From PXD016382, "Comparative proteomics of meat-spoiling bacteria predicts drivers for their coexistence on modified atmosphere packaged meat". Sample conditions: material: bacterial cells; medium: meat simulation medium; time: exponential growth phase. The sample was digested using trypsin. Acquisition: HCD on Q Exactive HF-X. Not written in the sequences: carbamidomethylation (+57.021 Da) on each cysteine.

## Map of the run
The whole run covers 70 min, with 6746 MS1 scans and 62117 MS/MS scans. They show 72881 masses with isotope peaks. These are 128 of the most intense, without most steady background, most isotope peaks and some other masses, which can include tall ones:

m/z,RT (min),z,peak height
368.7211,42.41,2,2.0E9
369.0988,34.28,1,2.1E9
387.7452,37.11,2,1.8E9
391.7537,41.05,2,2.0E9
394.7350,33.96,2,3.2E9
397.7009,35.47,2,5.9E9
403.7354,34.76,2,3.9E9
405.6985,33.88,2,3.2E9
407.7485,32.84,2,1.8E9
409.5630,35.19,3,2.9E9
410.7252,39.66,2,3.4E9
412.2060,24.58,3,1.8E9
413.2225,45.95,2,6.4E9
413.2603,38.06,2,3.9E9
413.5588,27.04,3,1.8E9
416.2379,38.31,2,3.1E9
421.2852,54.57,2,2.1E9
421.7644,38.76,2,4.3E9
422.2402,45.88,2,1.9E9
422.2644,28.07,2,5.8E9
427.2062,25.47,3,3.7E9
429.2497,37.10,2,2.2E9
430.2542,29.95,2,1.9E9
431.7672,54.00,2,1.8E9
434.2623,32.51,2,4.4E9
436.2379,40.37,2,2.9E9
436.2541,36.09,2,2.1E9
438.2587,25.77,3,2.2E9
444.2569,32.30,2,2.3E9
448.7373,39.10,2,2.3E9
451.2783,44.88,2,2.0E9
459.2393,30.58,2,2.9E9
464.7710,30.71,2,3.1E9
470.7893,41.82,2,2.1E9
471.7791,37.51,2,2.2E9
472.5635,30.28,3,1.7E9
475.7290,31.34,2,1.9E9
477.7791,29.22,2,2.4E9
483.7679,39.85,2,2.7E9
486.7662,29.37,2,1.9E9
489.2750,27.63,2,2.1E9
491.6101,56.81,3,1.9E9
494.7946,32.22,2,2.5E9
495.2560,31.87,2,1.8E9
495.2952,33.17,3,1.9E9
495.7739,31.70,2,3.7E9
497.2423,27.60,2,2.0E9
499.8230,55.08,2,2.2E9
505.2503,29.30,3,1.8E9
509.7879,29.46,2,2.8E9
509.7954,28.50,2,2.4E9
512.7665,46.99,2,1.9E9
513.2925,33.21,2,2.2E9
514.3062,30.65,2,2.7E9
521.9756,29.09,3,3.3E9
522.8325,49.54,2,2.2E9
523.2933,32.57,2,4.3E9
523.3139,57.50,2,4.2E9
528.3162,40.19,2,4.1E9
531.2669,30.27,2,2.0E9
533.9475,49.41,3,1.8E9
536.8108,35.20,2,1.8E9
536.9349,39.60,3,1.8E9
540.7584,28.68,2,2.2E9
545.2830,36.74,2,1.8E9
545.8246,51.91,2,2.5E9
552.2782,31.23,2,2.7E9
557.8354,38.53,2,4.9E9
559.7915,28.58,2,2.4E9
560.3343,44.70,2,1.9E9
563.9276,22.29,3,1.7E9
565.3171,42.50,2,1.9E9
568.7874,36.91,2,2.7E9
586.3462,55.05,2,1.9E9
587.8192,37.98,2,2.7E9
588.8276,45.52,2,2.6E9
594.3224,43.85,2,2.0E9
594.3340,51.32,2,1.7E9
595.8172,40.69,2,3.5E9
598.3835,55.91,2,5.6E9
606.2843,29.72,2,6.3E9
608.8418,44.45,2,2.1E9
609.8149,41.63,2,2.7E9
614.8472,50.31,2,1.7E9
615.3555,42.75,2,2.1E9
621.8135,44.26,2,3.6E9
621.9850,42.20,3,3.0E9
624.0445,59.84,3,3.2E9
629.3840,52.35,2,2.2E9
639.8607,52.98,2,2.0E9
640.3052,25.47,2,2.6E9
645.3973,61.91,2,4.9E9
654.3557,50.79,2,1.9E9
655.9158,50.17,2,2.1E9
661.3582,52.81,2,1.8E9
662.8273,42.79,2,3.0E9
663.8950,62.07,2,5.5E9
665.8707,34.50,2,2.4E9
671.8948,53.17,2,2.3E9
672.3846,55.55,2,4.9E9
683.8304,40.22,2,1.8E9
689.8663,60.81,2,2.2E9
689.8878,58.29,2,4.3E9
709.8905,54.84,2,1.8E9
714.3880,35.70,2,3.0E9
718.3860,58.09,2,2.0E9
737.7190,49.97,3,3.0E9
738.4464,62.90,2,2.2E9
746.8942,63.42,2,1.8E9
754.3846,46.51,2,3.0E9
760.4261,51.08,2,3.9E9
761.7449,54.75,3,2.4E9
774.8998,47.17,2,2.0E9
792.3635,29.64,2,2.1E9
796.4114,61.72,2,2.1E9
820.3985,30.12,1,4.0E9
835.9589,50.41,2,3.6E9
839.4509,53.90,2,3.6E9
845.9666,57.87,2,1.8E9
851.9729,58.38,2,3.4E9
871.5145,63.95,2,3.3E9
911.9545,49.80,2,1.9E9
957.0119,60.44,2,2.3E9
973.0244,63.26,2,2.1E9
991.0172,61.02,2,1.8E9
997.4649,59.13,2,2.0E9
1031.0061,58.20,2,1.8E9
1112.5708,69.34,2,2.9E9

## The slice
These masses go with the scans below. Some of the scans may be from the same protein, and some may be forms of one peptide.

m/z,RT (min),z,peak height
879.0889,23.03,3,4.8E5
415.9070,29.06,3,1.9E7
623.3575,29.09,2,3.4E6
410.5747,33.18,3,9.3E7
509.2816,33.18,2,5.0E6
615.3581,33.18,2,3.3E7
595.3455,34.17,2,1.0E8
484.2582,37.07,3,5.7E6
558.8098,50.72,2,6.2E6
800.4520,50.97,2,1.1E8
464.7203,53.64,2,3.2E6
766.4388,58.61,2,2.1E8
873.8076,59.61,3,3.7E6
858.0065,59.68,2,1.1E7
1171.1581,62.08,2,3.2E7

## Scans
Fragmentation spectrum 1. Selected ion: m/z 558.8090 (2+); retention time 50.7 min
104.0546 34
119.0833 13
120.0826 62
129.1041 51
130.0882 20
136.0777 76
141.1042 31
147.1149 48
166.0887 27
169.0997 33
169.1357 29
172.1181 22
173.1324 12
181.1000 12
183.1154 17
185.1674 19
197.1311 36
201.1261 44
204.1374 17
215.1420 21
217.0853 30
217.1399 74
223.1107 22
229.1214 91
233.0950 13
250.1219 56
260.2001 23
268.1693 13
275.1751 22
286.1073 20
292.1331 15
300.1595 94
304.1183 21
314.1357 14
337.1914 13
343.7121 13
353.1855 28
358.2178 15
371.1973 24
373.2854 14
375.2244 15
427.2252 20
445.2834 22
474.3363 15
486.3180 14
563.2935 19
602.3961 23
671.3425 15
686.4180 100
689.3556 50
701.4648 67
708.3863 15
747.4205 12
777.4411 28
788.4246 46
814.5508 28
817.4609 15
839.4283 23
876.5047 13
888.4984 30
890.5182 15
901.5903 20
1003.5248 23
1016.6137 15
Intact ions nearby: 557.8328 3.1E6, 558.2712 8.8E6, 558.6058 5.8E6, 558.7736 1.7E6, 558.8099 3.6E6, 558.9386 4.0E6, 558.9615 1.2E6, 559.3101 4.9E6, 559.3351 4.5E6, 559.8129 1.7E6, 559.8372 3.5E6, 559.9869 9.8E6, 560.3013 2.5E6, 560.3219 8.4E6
Peak labels: 147.1149 y1 +K, 260.2001 y2 +L, 373.2854 y3 +L, 686.4180 y6 +PSE, 343.7121 y6 2+, 817.4609 y7 +M, 888.4984 y8 +A, 1003.5248 y9 +D, 229.1214 b2 +LD, 300.1595 b3 +A, 129.1041 y1-H2O, 130.0882 y1-NH3, 201.1261 a2, 427.2252 internal-PSEL, 104.0546 M immonium
Possible identities:
  LDAMPSELLK, very strong, 99%
Protein: ABC transporter permease (CKN69_07620, A0A2R8A0B3)

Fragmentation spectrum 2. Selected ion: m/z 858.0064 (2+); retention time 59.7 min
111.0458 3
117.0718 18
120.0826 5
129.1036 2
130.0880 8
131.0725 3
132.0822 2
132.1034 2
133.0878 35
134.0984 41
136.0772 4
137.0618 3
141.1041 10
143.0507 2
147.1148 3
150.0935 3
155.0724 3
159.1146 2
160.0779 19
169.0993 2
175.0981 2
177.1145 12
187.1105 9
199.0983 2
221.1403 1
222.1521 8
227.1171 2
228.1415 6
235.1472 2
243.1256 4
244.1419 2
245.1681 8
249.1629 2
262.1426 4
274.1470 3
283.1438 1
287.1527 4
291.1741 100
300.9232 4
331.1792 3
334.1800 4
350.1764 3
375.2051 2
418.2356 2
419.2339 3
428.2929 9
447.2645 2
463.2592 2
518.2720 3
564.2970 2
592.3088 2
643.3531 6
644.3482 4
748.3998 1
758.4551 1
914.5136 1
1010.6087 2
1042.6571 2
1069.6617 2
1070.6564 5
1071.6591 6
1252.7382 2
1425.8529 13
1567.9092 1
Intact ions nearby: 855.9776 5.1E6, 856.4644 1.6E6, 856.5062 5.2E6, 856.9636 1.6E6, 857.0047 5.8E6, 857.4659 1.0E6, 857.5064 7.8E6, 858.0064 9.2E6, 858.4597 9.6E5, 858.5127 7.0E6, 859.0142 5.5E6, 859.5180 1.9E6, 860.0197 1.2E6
Peak labels: 147.1148 y1 +K, 428.2929 y4 +PAL, 1010.6087 y9, 1252.7382 y11 +EI, 187.1105 b2 +SV, 350.1764 b3 +Y, 463.2592 b4 +L, 592.3088 b5 +E, 129.1036 y1-H2O, 130.0880 y1-NH3, 169.0993 b2-H2O, 159.1146 a2, 136.0772 Y immonium
Possible identities:
  SVYLEINQINIPALK, strong, 90%
Protein: ABC transporter substrate-binding protein (CKN69_09185, A0A7Z8CZL6)

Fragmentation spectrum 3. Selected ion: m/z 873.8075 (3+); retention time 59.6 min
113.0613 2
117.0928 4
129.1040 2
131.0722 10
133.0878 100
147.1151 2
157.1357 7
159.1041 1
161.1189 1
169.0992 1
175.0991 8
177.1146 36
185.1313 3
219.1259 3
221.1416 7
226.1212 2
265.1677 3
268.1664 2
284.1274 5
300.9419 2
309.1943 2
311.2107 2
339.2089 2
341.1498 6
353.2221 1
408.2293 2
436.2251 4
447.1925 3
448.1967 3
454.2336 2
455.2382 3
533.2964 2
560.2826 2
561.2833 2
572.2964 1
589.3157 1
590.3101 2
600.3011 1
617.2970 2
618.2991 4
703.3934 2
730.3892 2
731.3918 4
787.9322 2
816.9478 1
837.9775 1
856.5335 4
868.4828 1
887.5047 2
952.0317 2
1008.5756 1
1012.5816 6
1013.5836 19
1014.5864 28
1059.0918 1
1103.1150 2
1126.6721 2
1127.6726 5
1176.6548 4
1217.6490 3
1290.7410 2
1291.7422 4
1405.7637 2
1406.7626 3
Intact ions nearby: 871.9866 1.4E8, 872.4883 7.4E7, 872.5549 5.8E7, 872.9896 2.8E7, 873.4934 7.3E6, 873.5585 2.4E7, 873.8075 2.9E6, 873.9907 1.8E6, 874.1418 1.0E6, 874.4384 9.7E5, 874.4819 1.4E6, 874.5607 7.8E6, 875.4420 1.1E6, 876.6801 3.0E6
Peak labels: 1176.6548 y11, 837.9775 y15 2+, 887.5047 y16 2+ +V, 952.0317 y17 2+ +E, 1008.5756 y18 2+ +L, 1059.0918 y19 2+ +T, 1217.6490 y22 2+ +DDS, 185.1313 b2 +AL, 157.1357 a2
Possible identities:
  ALDDSTLEVQLEKPTANFLSGITR selected as M+1, strong, 90%
Protein: ABC transporter substrate-binding protein (CKN69_09185, A0A7Z8CZL6)

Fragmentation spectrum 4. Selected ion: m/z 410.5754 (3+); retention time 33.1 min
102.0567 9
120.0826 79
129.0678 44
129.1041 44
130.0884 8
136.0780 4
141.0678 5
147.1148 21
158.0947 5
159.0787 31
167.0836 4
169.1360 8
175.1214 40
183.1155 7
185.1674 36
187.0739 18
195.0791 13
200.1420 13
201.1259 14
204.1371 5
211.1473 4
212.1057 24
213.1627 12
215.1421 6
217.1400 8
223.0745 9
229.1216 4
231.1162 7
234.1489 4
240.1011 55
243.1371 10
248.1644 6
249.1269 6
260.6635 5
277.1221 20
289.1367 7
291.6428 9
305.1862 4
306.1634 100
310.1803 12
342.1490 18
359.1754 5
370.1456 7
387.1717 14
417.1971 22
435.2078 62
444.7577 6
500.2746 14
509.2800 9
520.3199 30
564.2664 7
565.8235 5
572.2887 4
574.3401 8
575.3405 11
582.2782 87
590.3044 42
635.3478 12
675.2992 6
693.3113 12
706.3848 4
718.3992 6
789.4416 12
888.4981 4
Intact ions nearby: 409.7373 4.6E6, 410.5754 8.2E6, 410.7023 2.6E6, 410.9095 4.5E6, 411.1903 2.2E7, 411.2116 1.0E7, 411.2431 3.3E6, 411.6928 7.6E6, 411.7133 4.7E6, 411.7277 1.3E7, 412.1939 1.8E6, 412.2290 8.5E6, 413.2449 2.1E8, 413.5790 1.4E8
Peak labels: 147.1148 y1 +K, 204.1371 y2 +G, 305.1862 y3 +T, 590.3044 y6 +PGM, 718.3992 y7 +K, 789.4416 y8 +A, 444.7577 y9 2+ +V, 509.2800 y10 2+ +E, 565.8235 y11 2+ +L, 213.1627 b2 +VL, 129.1041 y1-H2O, 130.0884 y1-NH3, 572.2887 y6-H2O, 500.2746 y10-H2O 2+, 185.1674 a2, 102.0567 E immonium
Possible identities:
  VLEVAKPGMTGK, very strong, 99%
Protein: Xaa-Pro peptidase family protein (MX635_06960, A0AAW8R9L9)

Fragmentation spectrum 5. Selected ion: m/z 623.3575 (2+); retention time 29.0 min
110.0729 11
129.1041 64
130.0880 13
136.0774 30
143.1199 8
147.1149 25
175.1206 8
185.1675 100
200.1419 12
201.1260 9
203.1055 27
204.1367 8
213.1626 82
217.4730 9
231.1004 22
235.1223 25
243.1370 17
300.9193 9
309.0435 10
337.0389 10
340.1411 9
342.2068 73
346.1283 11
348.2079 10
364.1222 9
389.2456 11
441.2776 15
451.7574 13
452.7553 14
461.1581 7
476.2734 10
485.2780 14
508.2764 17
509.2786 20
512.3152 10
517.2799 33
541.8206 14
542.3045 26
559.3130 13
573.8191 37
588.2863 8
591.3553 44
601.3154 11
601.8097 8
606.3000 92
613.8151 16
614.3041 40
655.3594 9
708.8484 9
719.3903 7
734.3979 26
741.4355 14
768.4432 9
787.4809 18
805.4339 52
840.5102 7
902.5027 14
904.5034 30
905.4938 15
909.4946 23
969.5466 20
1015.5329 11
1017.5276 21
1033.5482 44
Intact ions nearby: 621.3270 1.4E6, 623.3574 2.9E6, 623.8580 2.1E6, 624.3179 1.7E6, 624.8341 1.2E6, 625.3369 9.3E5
Relative to scan 4, this peptide measures about 16.00 Da heavier. The peaks in common include that scan's b2, y1 and y2. Moved by the same mass, divided by the ion's charge: scan 4's y6 to 606.3000, y7 to 734.3979, y8 to 805.4339, y9 2+ to 452.7553, y10 2+ to 517.2799.
Peak labels: 147.1149 y1 +K, 204.1367 y2 +G, 606.3000 y6, 734.3979 y7 +K, 805.4339 y8 +A, 904.5034 y9 +V, 452.7553 y9 2+, 1033.5482 y10 +E, 517.2799 y10 2+, 573.8191 y11 2+ +L, 213.1626 b2 +VL, 342.2068 b3 +E, 441.2776 b4 +V, 512.3152 b5 +A, 129.1041 y1-H2O, 130.0880 y1-NH3, 542.3045 y6-CH4SO, 588.2863 y6-H2O, 741.4355 y8-CH4SO, 840.5102 y9-CH4SO, 969.5466 y10-CH4SO, 1015.5329 y10-H2O, 485.2780 y10-CH4SO 2+, 508.2764 y10-H2O 2+, 541.8206 y11-CH4SO 2+, 185.1675 a2, 591.3553 parent-CH4SO 2+, 200.1419 internal-AK, 243.1370 internal-LE
Possible identities:
  VLEVAKPGM[Oxidation]TGK, very strong, 99%
Protein: Xaa-Pro peptidase family protein (MX635_06960, A0AAW8R9L9)

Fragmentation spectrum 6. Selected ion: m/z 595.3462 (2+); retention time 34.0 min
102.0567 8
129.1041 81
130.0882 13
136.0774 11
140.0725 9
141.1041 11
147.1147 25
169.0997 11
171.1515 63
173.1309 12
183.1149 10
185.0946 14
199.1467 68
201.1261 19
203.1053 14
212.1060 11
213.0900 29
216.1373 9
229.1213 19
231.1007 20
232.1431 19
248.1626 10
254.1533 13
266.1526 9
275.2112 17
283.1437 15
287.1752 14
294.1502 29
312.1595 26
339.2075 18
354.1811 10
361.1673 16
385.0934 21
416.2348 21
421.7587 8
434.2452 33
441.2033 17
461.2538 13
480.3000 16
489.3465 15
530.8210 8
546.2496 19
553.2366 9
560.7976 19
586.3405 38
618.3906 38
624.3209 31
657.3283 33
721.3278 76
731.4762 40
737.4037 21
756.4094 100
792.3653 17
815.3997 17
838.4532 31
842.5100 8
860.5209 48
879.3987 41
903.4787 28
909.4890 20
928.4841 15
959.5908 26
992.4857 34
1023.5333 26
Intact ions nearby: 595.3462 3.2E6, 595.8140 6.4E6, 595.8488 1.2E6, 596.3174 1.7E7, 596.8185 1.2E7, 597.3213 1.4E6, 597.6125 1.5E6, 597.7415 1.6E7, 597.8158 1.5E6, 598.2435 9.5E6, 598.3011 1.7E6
Peak labels: 147.1147 y1 +K, 275.2112 y2 +K, 489.3465 y4 +TI, 618.3906 y5 +E, 731.4762 y6 +I, 860.5209 y7 +E, 959.5908 y8 +V, 480.3000 y8 2+, 530.8210 y9 2+ +T, 231.1007 b2 +ET, 129.1041 y1-H2O, 130.0882 y1-NH3, 842.5100 y7-H2O, 421.7587 y7-H2O 2+, 213.0900 b2-H2O, 312.1595 b3-H2O, 441.2033 b4-H2O, 102.0567 a1, 203.1053 a2, 586.3405 parent-H2O 2+
Possible identities:
  ETVEIETIKK, very strong, 99%
Protein: Xaa-Pro peptidase family protein (MX635_06960, A0AAW8R9L9)
Probable co-eluting peptide: VVISAPASGDM[Oxidation]K/2 at m/z 595.82, with 199.1467 b2, 294.1502 y2, 553.2366 y5, 721.3278 y7, 792.3653 y8, 879.3987 y9, 992.4857 y10

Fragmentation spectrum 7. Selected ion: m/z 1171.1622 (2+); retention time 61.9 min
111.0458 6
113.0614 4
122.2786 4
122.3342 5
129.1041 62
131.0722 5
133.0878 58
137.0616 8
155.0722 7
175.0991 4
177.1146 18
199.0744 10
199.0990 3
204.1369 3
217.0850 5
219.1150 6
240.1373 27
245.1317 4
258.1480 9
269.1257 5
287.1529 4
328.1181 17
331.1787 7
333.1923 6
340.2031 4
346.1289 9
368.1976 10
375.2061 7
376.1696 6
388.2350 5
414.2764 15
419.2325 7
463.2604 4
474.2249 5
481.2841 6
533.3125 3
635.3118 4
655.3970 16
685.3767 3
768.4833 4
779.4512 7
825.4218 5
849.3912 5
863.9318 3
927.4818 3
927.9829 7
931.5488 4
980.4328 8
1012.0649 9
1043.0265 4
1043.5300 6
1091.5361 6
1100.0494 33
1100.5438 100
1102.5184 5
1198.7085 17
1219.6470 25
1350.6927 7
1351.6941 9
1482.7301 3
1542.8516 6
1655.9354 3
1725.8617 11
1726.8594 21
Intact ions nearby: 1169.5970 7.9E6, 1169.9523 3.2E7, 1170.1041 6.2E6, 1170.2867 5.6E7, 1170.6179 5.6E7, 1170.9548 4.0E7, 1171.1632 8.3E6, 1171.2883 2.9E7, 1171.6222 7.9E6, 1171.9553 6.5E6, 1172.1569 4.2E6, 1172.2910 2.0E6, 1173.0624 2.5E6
Peak labels: 388.2350 y4, 655.3970 y7 +PGI, 768.4833 y8 +L, 931.5488 y9 +Y, 1198.7085 y12 +PGI, 1542.8516 y15 +TNE, 1655.9354 y16 +I, 1012.0649 y20 2+, 219.1150 b2 +AF, 685.3767 b7
Possible identities:
  AFVPGNVITNEPGIYLPGIGGVR selected as M+1, strong, 90%
Protein: Xaa-Pro peptidase family protein (MX635_06960, A0AAW8R9L9)

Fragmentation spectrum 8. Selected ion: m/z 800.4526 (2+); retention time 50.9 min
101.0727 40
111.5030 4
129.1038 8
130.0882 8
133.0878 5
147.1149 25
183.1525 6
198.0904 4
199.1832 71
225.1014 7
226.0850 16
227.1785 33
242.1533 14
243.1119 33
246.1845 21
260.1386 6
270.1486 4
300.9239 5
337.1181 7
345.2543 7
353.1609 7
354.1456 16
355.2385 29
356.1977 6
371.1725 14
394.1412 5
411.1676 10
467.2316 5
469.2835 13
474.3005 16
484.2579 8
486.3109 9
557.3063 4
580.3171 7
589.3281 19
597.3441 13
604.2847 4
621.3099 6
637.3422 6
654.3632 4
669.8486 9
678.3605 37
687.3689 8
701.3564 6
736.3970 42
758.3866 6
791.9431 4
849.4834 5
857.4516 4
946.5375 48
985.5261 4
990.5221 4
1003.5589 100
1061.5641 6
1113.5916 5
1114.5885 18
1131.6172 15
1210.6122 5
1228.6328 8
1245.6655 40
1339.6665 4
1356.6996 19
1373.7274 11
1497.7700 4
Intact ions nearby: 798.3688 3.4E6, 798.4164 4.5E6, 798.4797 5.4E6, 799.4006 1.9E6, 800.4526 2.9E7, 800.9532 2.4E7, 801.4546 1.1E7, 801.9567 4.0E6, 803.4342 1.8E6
Peak labels: 147.1149 y1 +K, 246.1845 y2 +V, 345.2543 y3 +V, 474.3005 y4 +E, 589.3281 y5 +D, 736.3970 y6 +F, 849.4834 y7 +I, 946.5375 y8 +P, 1003.5589 y9 +G, 1131.6172 y10 +Q, 1245.6655 y11 +N, 1373.7274 y12 +Q, 687.3689 y12 2+, 227.1785 b2 +II, 355.2385 b3 +Q, 469.2835 b4 +N, 597.3441 b5 +Q, 654.3632 b6 +G, 129.1038 y1-H2O, 130.0882 y1-NH3, 1114.5885 y10-NH3, 557.3063 y10-H2O 2+, 1228.6328 y11-NH3, 1356.6996 y12-NH3, 678.3605 y12-H2O 2+, 580.3171 b5-NH3, 637.3422 b6-NH3, 199.1832 a2, 791.9431 parent-NH3 2+, 242.1533 internal-IQ, 243.1119 internal-QN, 356.1977 internal-IQN, 371.1725 internal-QNQ, 484.2579 internal-IQNQ, 701.3564 internal-PIFDEV, 101.0727 Q immonium
Possible identities:
  IIQNQGPIFDEVVK, very strong, 99%
Protein: Xaa-Pro peptidase family protein (MX635_06960, A0AAW8R9L9)

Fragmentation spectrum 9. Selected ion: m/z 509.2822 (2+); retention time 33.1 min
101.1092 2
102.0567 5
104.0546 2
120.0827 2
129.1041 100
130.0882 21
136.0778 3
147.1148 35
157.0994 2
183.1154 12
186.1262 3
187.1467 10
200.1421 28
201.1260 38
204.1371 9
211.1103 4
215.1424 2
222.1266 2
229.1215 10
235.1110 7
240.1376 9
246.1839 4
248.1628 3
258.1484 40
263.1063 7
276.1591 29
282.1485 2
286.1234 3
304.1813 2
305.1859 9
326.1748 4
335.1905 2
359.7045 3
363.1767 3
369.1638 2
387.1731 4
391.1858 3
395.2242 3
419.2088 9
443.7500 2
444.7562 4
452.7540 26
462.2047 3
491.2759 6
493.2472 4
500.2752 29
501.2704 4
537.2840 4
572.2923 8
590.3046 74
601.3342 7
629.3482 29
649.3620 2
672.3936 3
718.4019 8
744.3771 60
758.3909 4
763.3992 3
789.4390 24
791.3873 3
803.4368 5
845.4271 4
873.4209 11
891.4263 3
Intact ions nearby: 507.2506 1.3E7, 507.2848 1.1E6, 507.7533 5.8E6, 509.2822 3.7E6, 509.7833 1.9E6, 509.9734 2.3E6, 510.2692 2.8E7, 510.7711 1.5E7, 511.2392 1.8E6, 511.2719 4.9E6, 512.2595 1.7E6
Against scan 4, the neutral mass is about 212.15 Da lighter. The two peak together, so the shorter may have broken off the longer in the ion source. The peaks in common include scan 4's y1, y2, y3, y6, y7, y8 and y9 2+.
Peak labels: 147.1148 y1 +K, 204.1371 y2 +G, 305.1859 y3 +T, 493.2472 y5 +GM, 590.3046 y6 +P, 718.4019 y7 +K, 359.7045 y7 2+, 789.4390 y8 +A, 395.2242 y8 2+, 444.7562 y9 2+ +V, 229.1215 b2 +EV, 129.1041 y1-H2O, 130.0882 y1-NH3, 186.1262 y2-H2O, 572.2923 y6-H2O, 211.1103 b2-H2O, 282.1485 b3-H2O, 102.0567 a1, 201.1260 a2, 500.2752 parent-H2O 2+, 286.1234 internal-PGM, 387.1731 internal-PGMT, 101.1092 K immonium, 104.0546 M immonium
Possible identities:
  EVAKPGMTGK, very strong, 99%
Protein: Xaa-Pro peptidase family protein (MX635_06960, A0AAW8R9L9)

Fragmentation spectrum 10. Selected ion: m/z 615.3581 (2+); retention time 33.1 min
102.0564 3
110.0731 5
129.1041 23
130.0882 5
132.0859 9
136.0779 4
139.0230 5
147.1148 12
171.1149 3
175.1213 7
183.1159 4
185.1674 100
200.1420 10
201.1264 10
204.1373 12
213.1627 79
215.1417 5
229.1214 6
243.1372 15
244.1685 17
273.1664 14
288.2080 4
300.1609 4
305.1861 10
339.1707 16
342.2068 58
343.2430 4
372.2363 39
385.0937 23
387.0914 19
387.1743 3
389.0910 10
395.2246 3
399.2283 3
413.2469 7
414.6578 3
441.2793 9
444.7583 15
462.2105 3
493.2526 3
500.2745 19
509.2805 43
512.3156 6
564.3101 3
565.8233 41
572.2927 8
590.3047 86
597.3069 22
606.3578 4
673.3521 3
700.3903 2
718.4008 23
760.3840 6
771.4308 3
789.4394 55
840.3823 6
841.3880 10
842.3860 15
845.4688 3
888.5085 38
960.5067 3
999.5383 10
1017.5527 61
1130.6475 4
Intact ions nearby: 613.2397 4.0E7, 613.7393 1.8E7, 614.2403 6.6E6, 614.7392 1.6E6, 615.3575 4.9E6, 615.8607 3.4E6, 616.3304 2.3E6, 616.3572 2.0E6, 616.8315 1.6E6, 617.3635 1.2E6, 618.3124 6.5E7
Same neutral mass as scan 4, in a different charge state and at about the same time. The peaks in common include scan 4's y2, y3, y6, y7, y8, y9 2+, y10 2+ and y11 2+.
Peak labels: 147.1148 y1 +K, 204.1373 y2 +G, 305.1861 y3 +T, 493.2526 y5 +GM, 590.3047 y6 +P, 718.4008 y7 +K, 789.4394 y8 +A, 395.2246 y8 2+, 888.5085 y9 +V, 444.7583 y9 2+, 1017.5527 y10 +E, 509.2805 y10 2+, 1130.6475 y11 +L, 565.8233 y11 2+, 213.1627 b2 +VL, 342.2068 b3 +E, 441.2793 b4 +V, 512.3156 b5 +A, 129.1041 y1-H2O, 130.0882 y1-NH3, 572.2927 y6-H2O, 700.3903 y7-H2O, 771.4308 y8-H2O, 999.5383 y10-H2O, 500.2745 y10-H2O 2+, 185.1674 a2, 606.3578 parent-H2O 2+, 171.1149 internal-VA, 200.1420 internal-AK, 201.1264 internal-EV-CO, 215.1417 internal-LE-CO, 229.1214 internal-EV, 243.1372 internal-LE, 300.1609 internal-EVA, 387.1743 internal-PGMT, 413.2469 internal-LEVA, 102.0564 E immonium
Possible identities:
  VLEVAKPGMTGK, very strong, 99%
Protein: Xaa-Pro peptidase family protein (MX635_06960, A0AAW8R9L9)

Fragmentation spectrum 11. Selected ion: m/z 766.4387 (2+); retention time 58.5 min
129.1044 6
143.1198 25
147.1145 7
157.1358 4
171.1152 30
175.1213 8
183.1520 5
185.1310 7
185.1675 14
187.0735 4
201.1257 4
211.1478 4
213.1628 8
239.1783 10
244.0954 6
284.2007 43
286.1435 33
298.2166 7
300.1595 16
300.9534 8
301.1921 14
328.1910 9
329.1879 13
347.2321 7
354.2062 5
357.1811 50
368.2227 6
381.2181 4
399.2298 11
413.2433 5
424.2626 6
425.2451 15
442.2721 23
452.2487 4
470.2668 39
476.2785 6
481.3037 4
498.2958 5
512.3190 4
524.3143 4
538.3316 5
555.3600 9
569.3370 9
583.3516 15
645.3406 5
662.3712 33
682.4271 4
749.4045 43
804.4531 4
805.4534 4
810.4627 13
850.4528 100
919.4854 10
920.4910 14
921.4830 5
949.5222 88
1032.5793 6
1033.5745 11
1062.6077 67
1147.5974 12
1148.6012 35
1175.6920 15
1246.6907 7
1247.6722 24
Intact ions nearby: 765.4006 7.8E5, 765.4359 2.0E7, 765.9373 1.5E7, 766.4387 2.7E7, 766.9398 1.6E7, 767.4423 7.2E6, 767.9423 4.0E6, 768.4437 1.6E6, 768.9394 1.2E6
Peak labels: 175.1213 y1 +R, 662.3712 y5, 749.4045 y6 +S, 850.4528 y7 +T, 949.5222 y8 +V, 1062.6077 y9 +L, 1175.6920 y10 +L, 171.1152 b2 +GL, 286.1435 b3 +D, 357.1811 b4 +A, 470.2668 b5 +L, 583.3516 b6 +L, 682.4271 b7 +V, 645.3406 y5-NH3, 143.1198 a2, 329.1879 a4, 442.2721 a5, 555.3600 a6, 157.1358 internal-AL-CO, 185.1310 internal-AL, 185.1675 internal-LV-CO, 187.0735 internal-DA, 201.1257 internal-VT, 213.1628 internal-LV, 298.2166 internal-ALL, 300.1595 internal-LDA, 413.2433 internal-LDAL
Possible identities:
  GLDALLVTSPYNLR, very strong, 99%
Protein: Xaa-Pro peptidase family protein (MX635_06960, A0AAW8R9L9)

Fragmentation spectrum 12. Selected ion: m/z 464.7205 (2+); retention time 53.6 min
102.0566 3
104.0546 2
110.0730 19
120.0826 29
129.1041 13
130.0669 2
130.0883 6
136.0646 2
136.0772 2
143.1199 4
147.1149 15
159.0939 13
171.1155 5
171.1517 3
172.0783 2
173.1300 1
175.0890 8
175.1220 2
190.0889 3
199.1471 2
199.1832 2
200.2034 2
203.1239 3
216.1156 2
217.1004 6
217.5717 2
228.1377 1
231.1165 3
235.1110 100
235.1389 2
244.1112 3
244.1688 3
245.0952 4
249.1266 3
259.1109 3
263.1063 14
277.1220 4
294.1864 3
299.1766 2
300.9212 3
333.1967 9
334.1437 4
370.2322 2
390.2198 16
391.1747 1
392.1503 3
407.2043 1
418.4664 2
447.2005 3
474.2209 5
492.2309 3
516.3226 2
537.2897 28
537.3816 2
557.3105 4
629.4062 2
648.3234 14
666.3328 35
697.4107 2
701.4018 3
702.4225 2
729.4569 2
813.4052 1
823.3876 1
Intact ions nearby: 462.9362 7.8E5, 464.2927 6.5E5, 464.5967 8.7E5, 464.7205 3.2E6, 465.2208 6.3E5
Peak labels: 147.1149 y1 +K, 333.1967 y2 +W, 390.2198 y3 +G, 537.2897 y4 +F, 666.3328 y5 +E, 813.4052 y6 +F, 407.2043 y6 2+, 263.1063 b2 +DF, 392.1503 b3 +E, 129.1041 y1-H2O, 130.0883 y1-NH3, 648.3234 y5-H2O, 245.0952 b2-H2O, 235.1110 a2, 216.1156 internal-GW-CO, 244.1112 internal-GW, 249.1266 internal-FE-CO, 259.1109 internal-FE-H2O, 277.1220 internal-FE, 334.1437 internal-EFG, 102.0566 E immonium, 120.0826 F immonium, 159.0939 W immonium
Possible identities:
  DFEFGWK, very strong, 99%
Protein: ABC transporter substrate-binding protein (CKN69_09185, A0A7Z8CZL6)

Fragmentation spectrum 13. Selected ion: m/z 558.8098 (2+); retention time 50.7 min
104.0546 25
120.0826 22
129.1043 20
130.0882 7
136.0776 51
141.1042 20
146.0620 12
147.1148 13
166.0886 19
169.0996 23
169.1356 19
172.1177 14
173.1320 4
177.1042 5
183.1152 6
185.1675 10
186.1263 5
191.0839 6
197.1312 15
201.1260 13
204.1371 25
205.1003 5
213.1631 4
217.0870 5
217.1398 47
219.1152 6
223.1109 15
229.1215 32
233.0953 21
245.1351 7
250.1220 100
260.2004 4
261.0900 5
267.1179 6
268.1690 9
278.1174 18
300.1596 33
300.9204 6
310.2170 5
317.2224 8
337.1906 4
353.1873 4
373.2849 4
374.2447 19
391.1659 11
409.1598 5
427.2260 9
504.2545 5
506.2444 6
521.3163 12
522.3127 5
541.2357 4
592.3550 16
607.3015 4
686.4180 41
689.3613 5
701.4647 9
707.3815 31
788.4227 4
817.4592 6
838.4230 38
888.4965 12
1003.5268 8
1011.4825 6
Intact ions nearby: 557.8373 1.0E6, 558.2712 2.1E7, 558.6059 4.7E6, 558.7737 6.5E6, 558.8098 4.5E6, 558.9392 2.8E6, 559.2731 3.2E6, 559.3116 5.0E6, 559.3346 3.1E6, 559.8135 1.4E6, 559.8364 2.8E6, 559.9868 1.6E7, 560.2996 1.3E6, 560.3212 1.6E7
The same precursor as scan 1 and at about the same time. Shared peaks include that scan's b3, y1, y2, y3, y6, y7, y8 and y9.
Peak labels: 147.1148 y1 +K, 260.2004 y2 +L, 373.2849 y3 +L, 686.4180 y6 +PSE, 817.4592 y7 +M, 888.4965 y8 +A, 1003.5268 y9 +D, 229.1215 b2 +LD, 300.1596 b3 +A, 129.1043 y1-H2O, 130.0882 y1-NH3, 201.1260 a2, 427.2260 internal-PSEL, 104.0546 M immonium
Possible identities:
  LDAMPSELLK, very strong, 99%
Protein: ABC transporter permease (CKN69_07620, A0A2R8A0B3)

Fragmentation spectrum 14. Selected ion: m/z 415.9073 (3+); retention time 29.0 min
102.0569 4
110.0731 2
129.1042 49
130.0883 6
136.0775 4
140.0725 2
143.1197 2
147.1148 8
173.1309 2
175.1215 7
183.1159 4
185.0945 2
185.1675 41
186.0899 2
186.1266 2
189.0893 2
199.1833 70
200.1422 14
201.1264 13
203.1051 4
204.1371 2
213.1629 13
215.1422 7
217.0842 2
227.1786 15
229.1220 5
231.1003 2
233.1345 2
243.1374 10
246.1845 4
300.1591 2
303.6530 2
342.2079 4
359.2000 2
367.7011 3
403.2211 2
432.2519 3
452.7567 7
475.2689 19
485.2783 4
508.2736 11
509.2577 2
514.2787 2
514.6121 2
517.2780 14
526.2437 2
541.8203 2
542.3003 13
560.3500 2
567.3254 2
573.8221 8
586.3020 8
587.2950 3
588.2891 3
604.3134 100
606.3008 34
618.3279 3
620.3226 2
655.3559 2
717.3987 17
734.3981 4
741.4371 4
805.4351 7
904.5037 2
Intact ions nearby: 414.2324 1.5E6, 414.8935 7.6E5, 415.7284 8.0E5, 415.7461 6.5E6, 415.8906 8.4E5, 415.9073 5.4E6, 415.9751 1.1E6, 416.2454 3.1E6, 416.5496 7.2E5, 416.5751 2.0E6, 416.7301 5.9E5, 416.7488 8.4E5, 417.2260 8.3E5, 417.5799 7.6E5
Same neutral mass as scan 5, in a different charge state and at about the same time. Recurring here: that scan's y2, y6, y7, y8, y9, y9 2+, y10 2+ and y11 2+.
Peak labels: 147.1148 y1 +K, 204.1371 y2 +G, 606.3008 y6, 303.6530 y6 2+, 734.3981 y7 +K, 367.7011 y7 2+, 805.4351 y8 +A, 403.2211 y8 2+, 904.5037 y9 +V, 452.7567 y9 2+, 517.2780 y10 2+ +E, 573.8221 y11 2+ +L, 213.1629 b2 +VL, 342.2079 b3 +E, 129.1042 y1-H2O, 130.0883 y1-NH3, 186.1266 y2-H2O, 542.3003 y6-CH4SO, 588.2891 y6-H2O, 741.4371 y8-CH4SO, 485.2783 y10-CH4SO 2+, 508.2736 y10-H2O 2+, 541.8203 y11-CH4SO 2+, 185.1675 a2, 300.1591 internal-EVA, 102.0569 E immonium
Possible identities:
  VLEVAKPGM[Oxidation]TGK, very strong, 99%
Protein: Xaa-Pro peptidase family protein (MX635_06960, A0AAW8R9L9)

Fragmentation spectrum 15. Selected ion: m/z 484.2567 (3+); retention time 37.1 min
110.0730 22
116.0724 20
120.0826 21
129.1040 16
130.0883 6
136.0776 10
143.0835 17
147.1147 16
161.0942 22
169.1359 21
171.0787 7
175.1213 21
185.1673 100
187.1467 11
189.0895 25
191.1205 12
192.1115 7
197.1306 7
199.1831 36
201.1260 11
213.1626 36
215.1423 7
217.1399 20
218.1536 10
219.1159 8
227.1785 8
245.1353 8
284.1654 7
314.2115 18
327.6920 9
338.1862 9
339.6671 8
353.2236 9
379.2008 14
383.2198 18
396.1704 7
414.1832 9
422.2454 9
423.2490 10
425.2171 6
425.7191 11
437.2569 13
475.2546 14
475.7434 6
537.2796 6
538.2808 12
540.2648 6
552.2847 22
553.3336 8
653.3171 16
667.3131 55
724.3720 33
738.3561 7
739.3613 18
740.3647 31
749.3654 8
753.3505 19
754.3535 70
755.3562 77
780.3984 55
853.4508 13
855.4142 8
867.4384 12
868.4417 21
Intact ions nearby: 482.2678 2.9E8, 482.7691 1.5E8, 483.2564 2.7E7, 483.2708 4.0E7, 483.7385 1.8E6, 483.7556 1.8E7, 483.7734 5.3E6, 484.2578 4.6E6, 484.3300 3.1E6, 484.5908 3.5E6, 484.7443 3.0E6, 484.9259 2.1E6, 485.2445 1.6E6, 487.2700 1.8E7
Peak labels: none
Possible identities: none found

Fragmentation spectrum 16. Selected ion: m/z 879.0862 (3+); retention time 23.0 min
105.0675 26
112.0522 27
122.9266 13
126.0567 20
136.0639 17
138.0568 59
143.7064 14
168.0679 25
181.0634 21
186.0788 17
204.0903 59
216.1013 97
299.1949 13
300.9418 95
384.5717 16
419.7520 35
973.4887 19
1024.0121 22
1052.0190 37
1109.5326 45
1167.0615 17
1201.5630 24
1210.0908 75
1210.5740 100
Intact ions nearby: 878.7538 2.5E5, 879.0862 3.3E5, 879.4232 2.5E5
Peak labels: none
Possible identities: none found

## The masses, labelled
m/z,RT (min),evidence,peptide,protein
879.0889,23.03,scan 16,unassigned,-
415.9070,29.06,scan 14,VLEVAKPGM[Oxidation]TGK,Xaa-Pro peptidase family protein (A0AAW8R9L9)
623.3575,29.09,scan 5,VLEVAKPGM[Oxidation]TGK,Xaa-Pro peptidase family protein (A0AAW8R9L9)
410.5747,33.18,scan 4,VLEVAKPGMTGK,Xaa-Pro peptidase family protein (A0AAW8R9L9)
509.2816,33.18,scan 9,EVAKPGMTGK,Xaa-Pro peptidase family protein (A0AAW8R9L9)
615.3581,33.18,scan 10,VLEVAKPGMTGK,Xaa-Pro peptidase family protein (A0AAW8R9L9)
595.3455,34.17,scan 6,ETVEIETIKK,Xaa-Pro peptidase family protein (A0AAW8R9L9)
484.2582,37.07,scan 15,unassigned,-
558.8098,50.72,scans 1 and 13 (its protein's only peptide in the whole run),LDAMPSELLK,ABC transporter permease (A0A2R8A0B3) (rests on one peptide)
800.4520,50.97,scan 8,IIQNQGPIFDEVVK,Xaa-Pro peptidase family protein (A0AAW8R9L9)
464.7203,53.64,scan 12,DFEFGWK,ABC transporter substrate-binding protein (A0A7Z8CZL6)
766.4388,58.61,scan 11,GLDALLVTSPYNLR,Xaa-Pro peptidase family protein (A0AAW8R9L9)
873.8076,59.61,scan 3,ALDDSTLEVQLEKPTANFLSGITR selected as M+1,ABC transporter substrate-binding protein (A0A7Z8CZL6)
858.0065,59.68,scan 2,SVYLEINQINIPALK,ABC transporter substrate-binding protein (A0A7Z8CZL6)
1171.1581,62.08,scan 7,AFVPGNVITNEPGIYLPGIGGVR selected as M+1,Xaa-Pro peptidase family protein (A0AAW8R9L9)

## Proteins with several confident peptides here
- Scans 2, 3 and 12: 3 peptides of ABC transporter substrate-binding protein (CKN69_09185, A0A7Z8CZL6). These scans cover residues 118-124, 162-185 and 294-308 of its 544 residues.
- Scans 4, 5, 6, 7, 8, 9, 10, 11 and 14: 6 peptides of Xaa-Pro peptidase family protein (MX635_06960, A0AAW8R9L9). These scans cover residues 15-28, 68-81, 131-140, 253-264 and 308-330 of its 355 residues.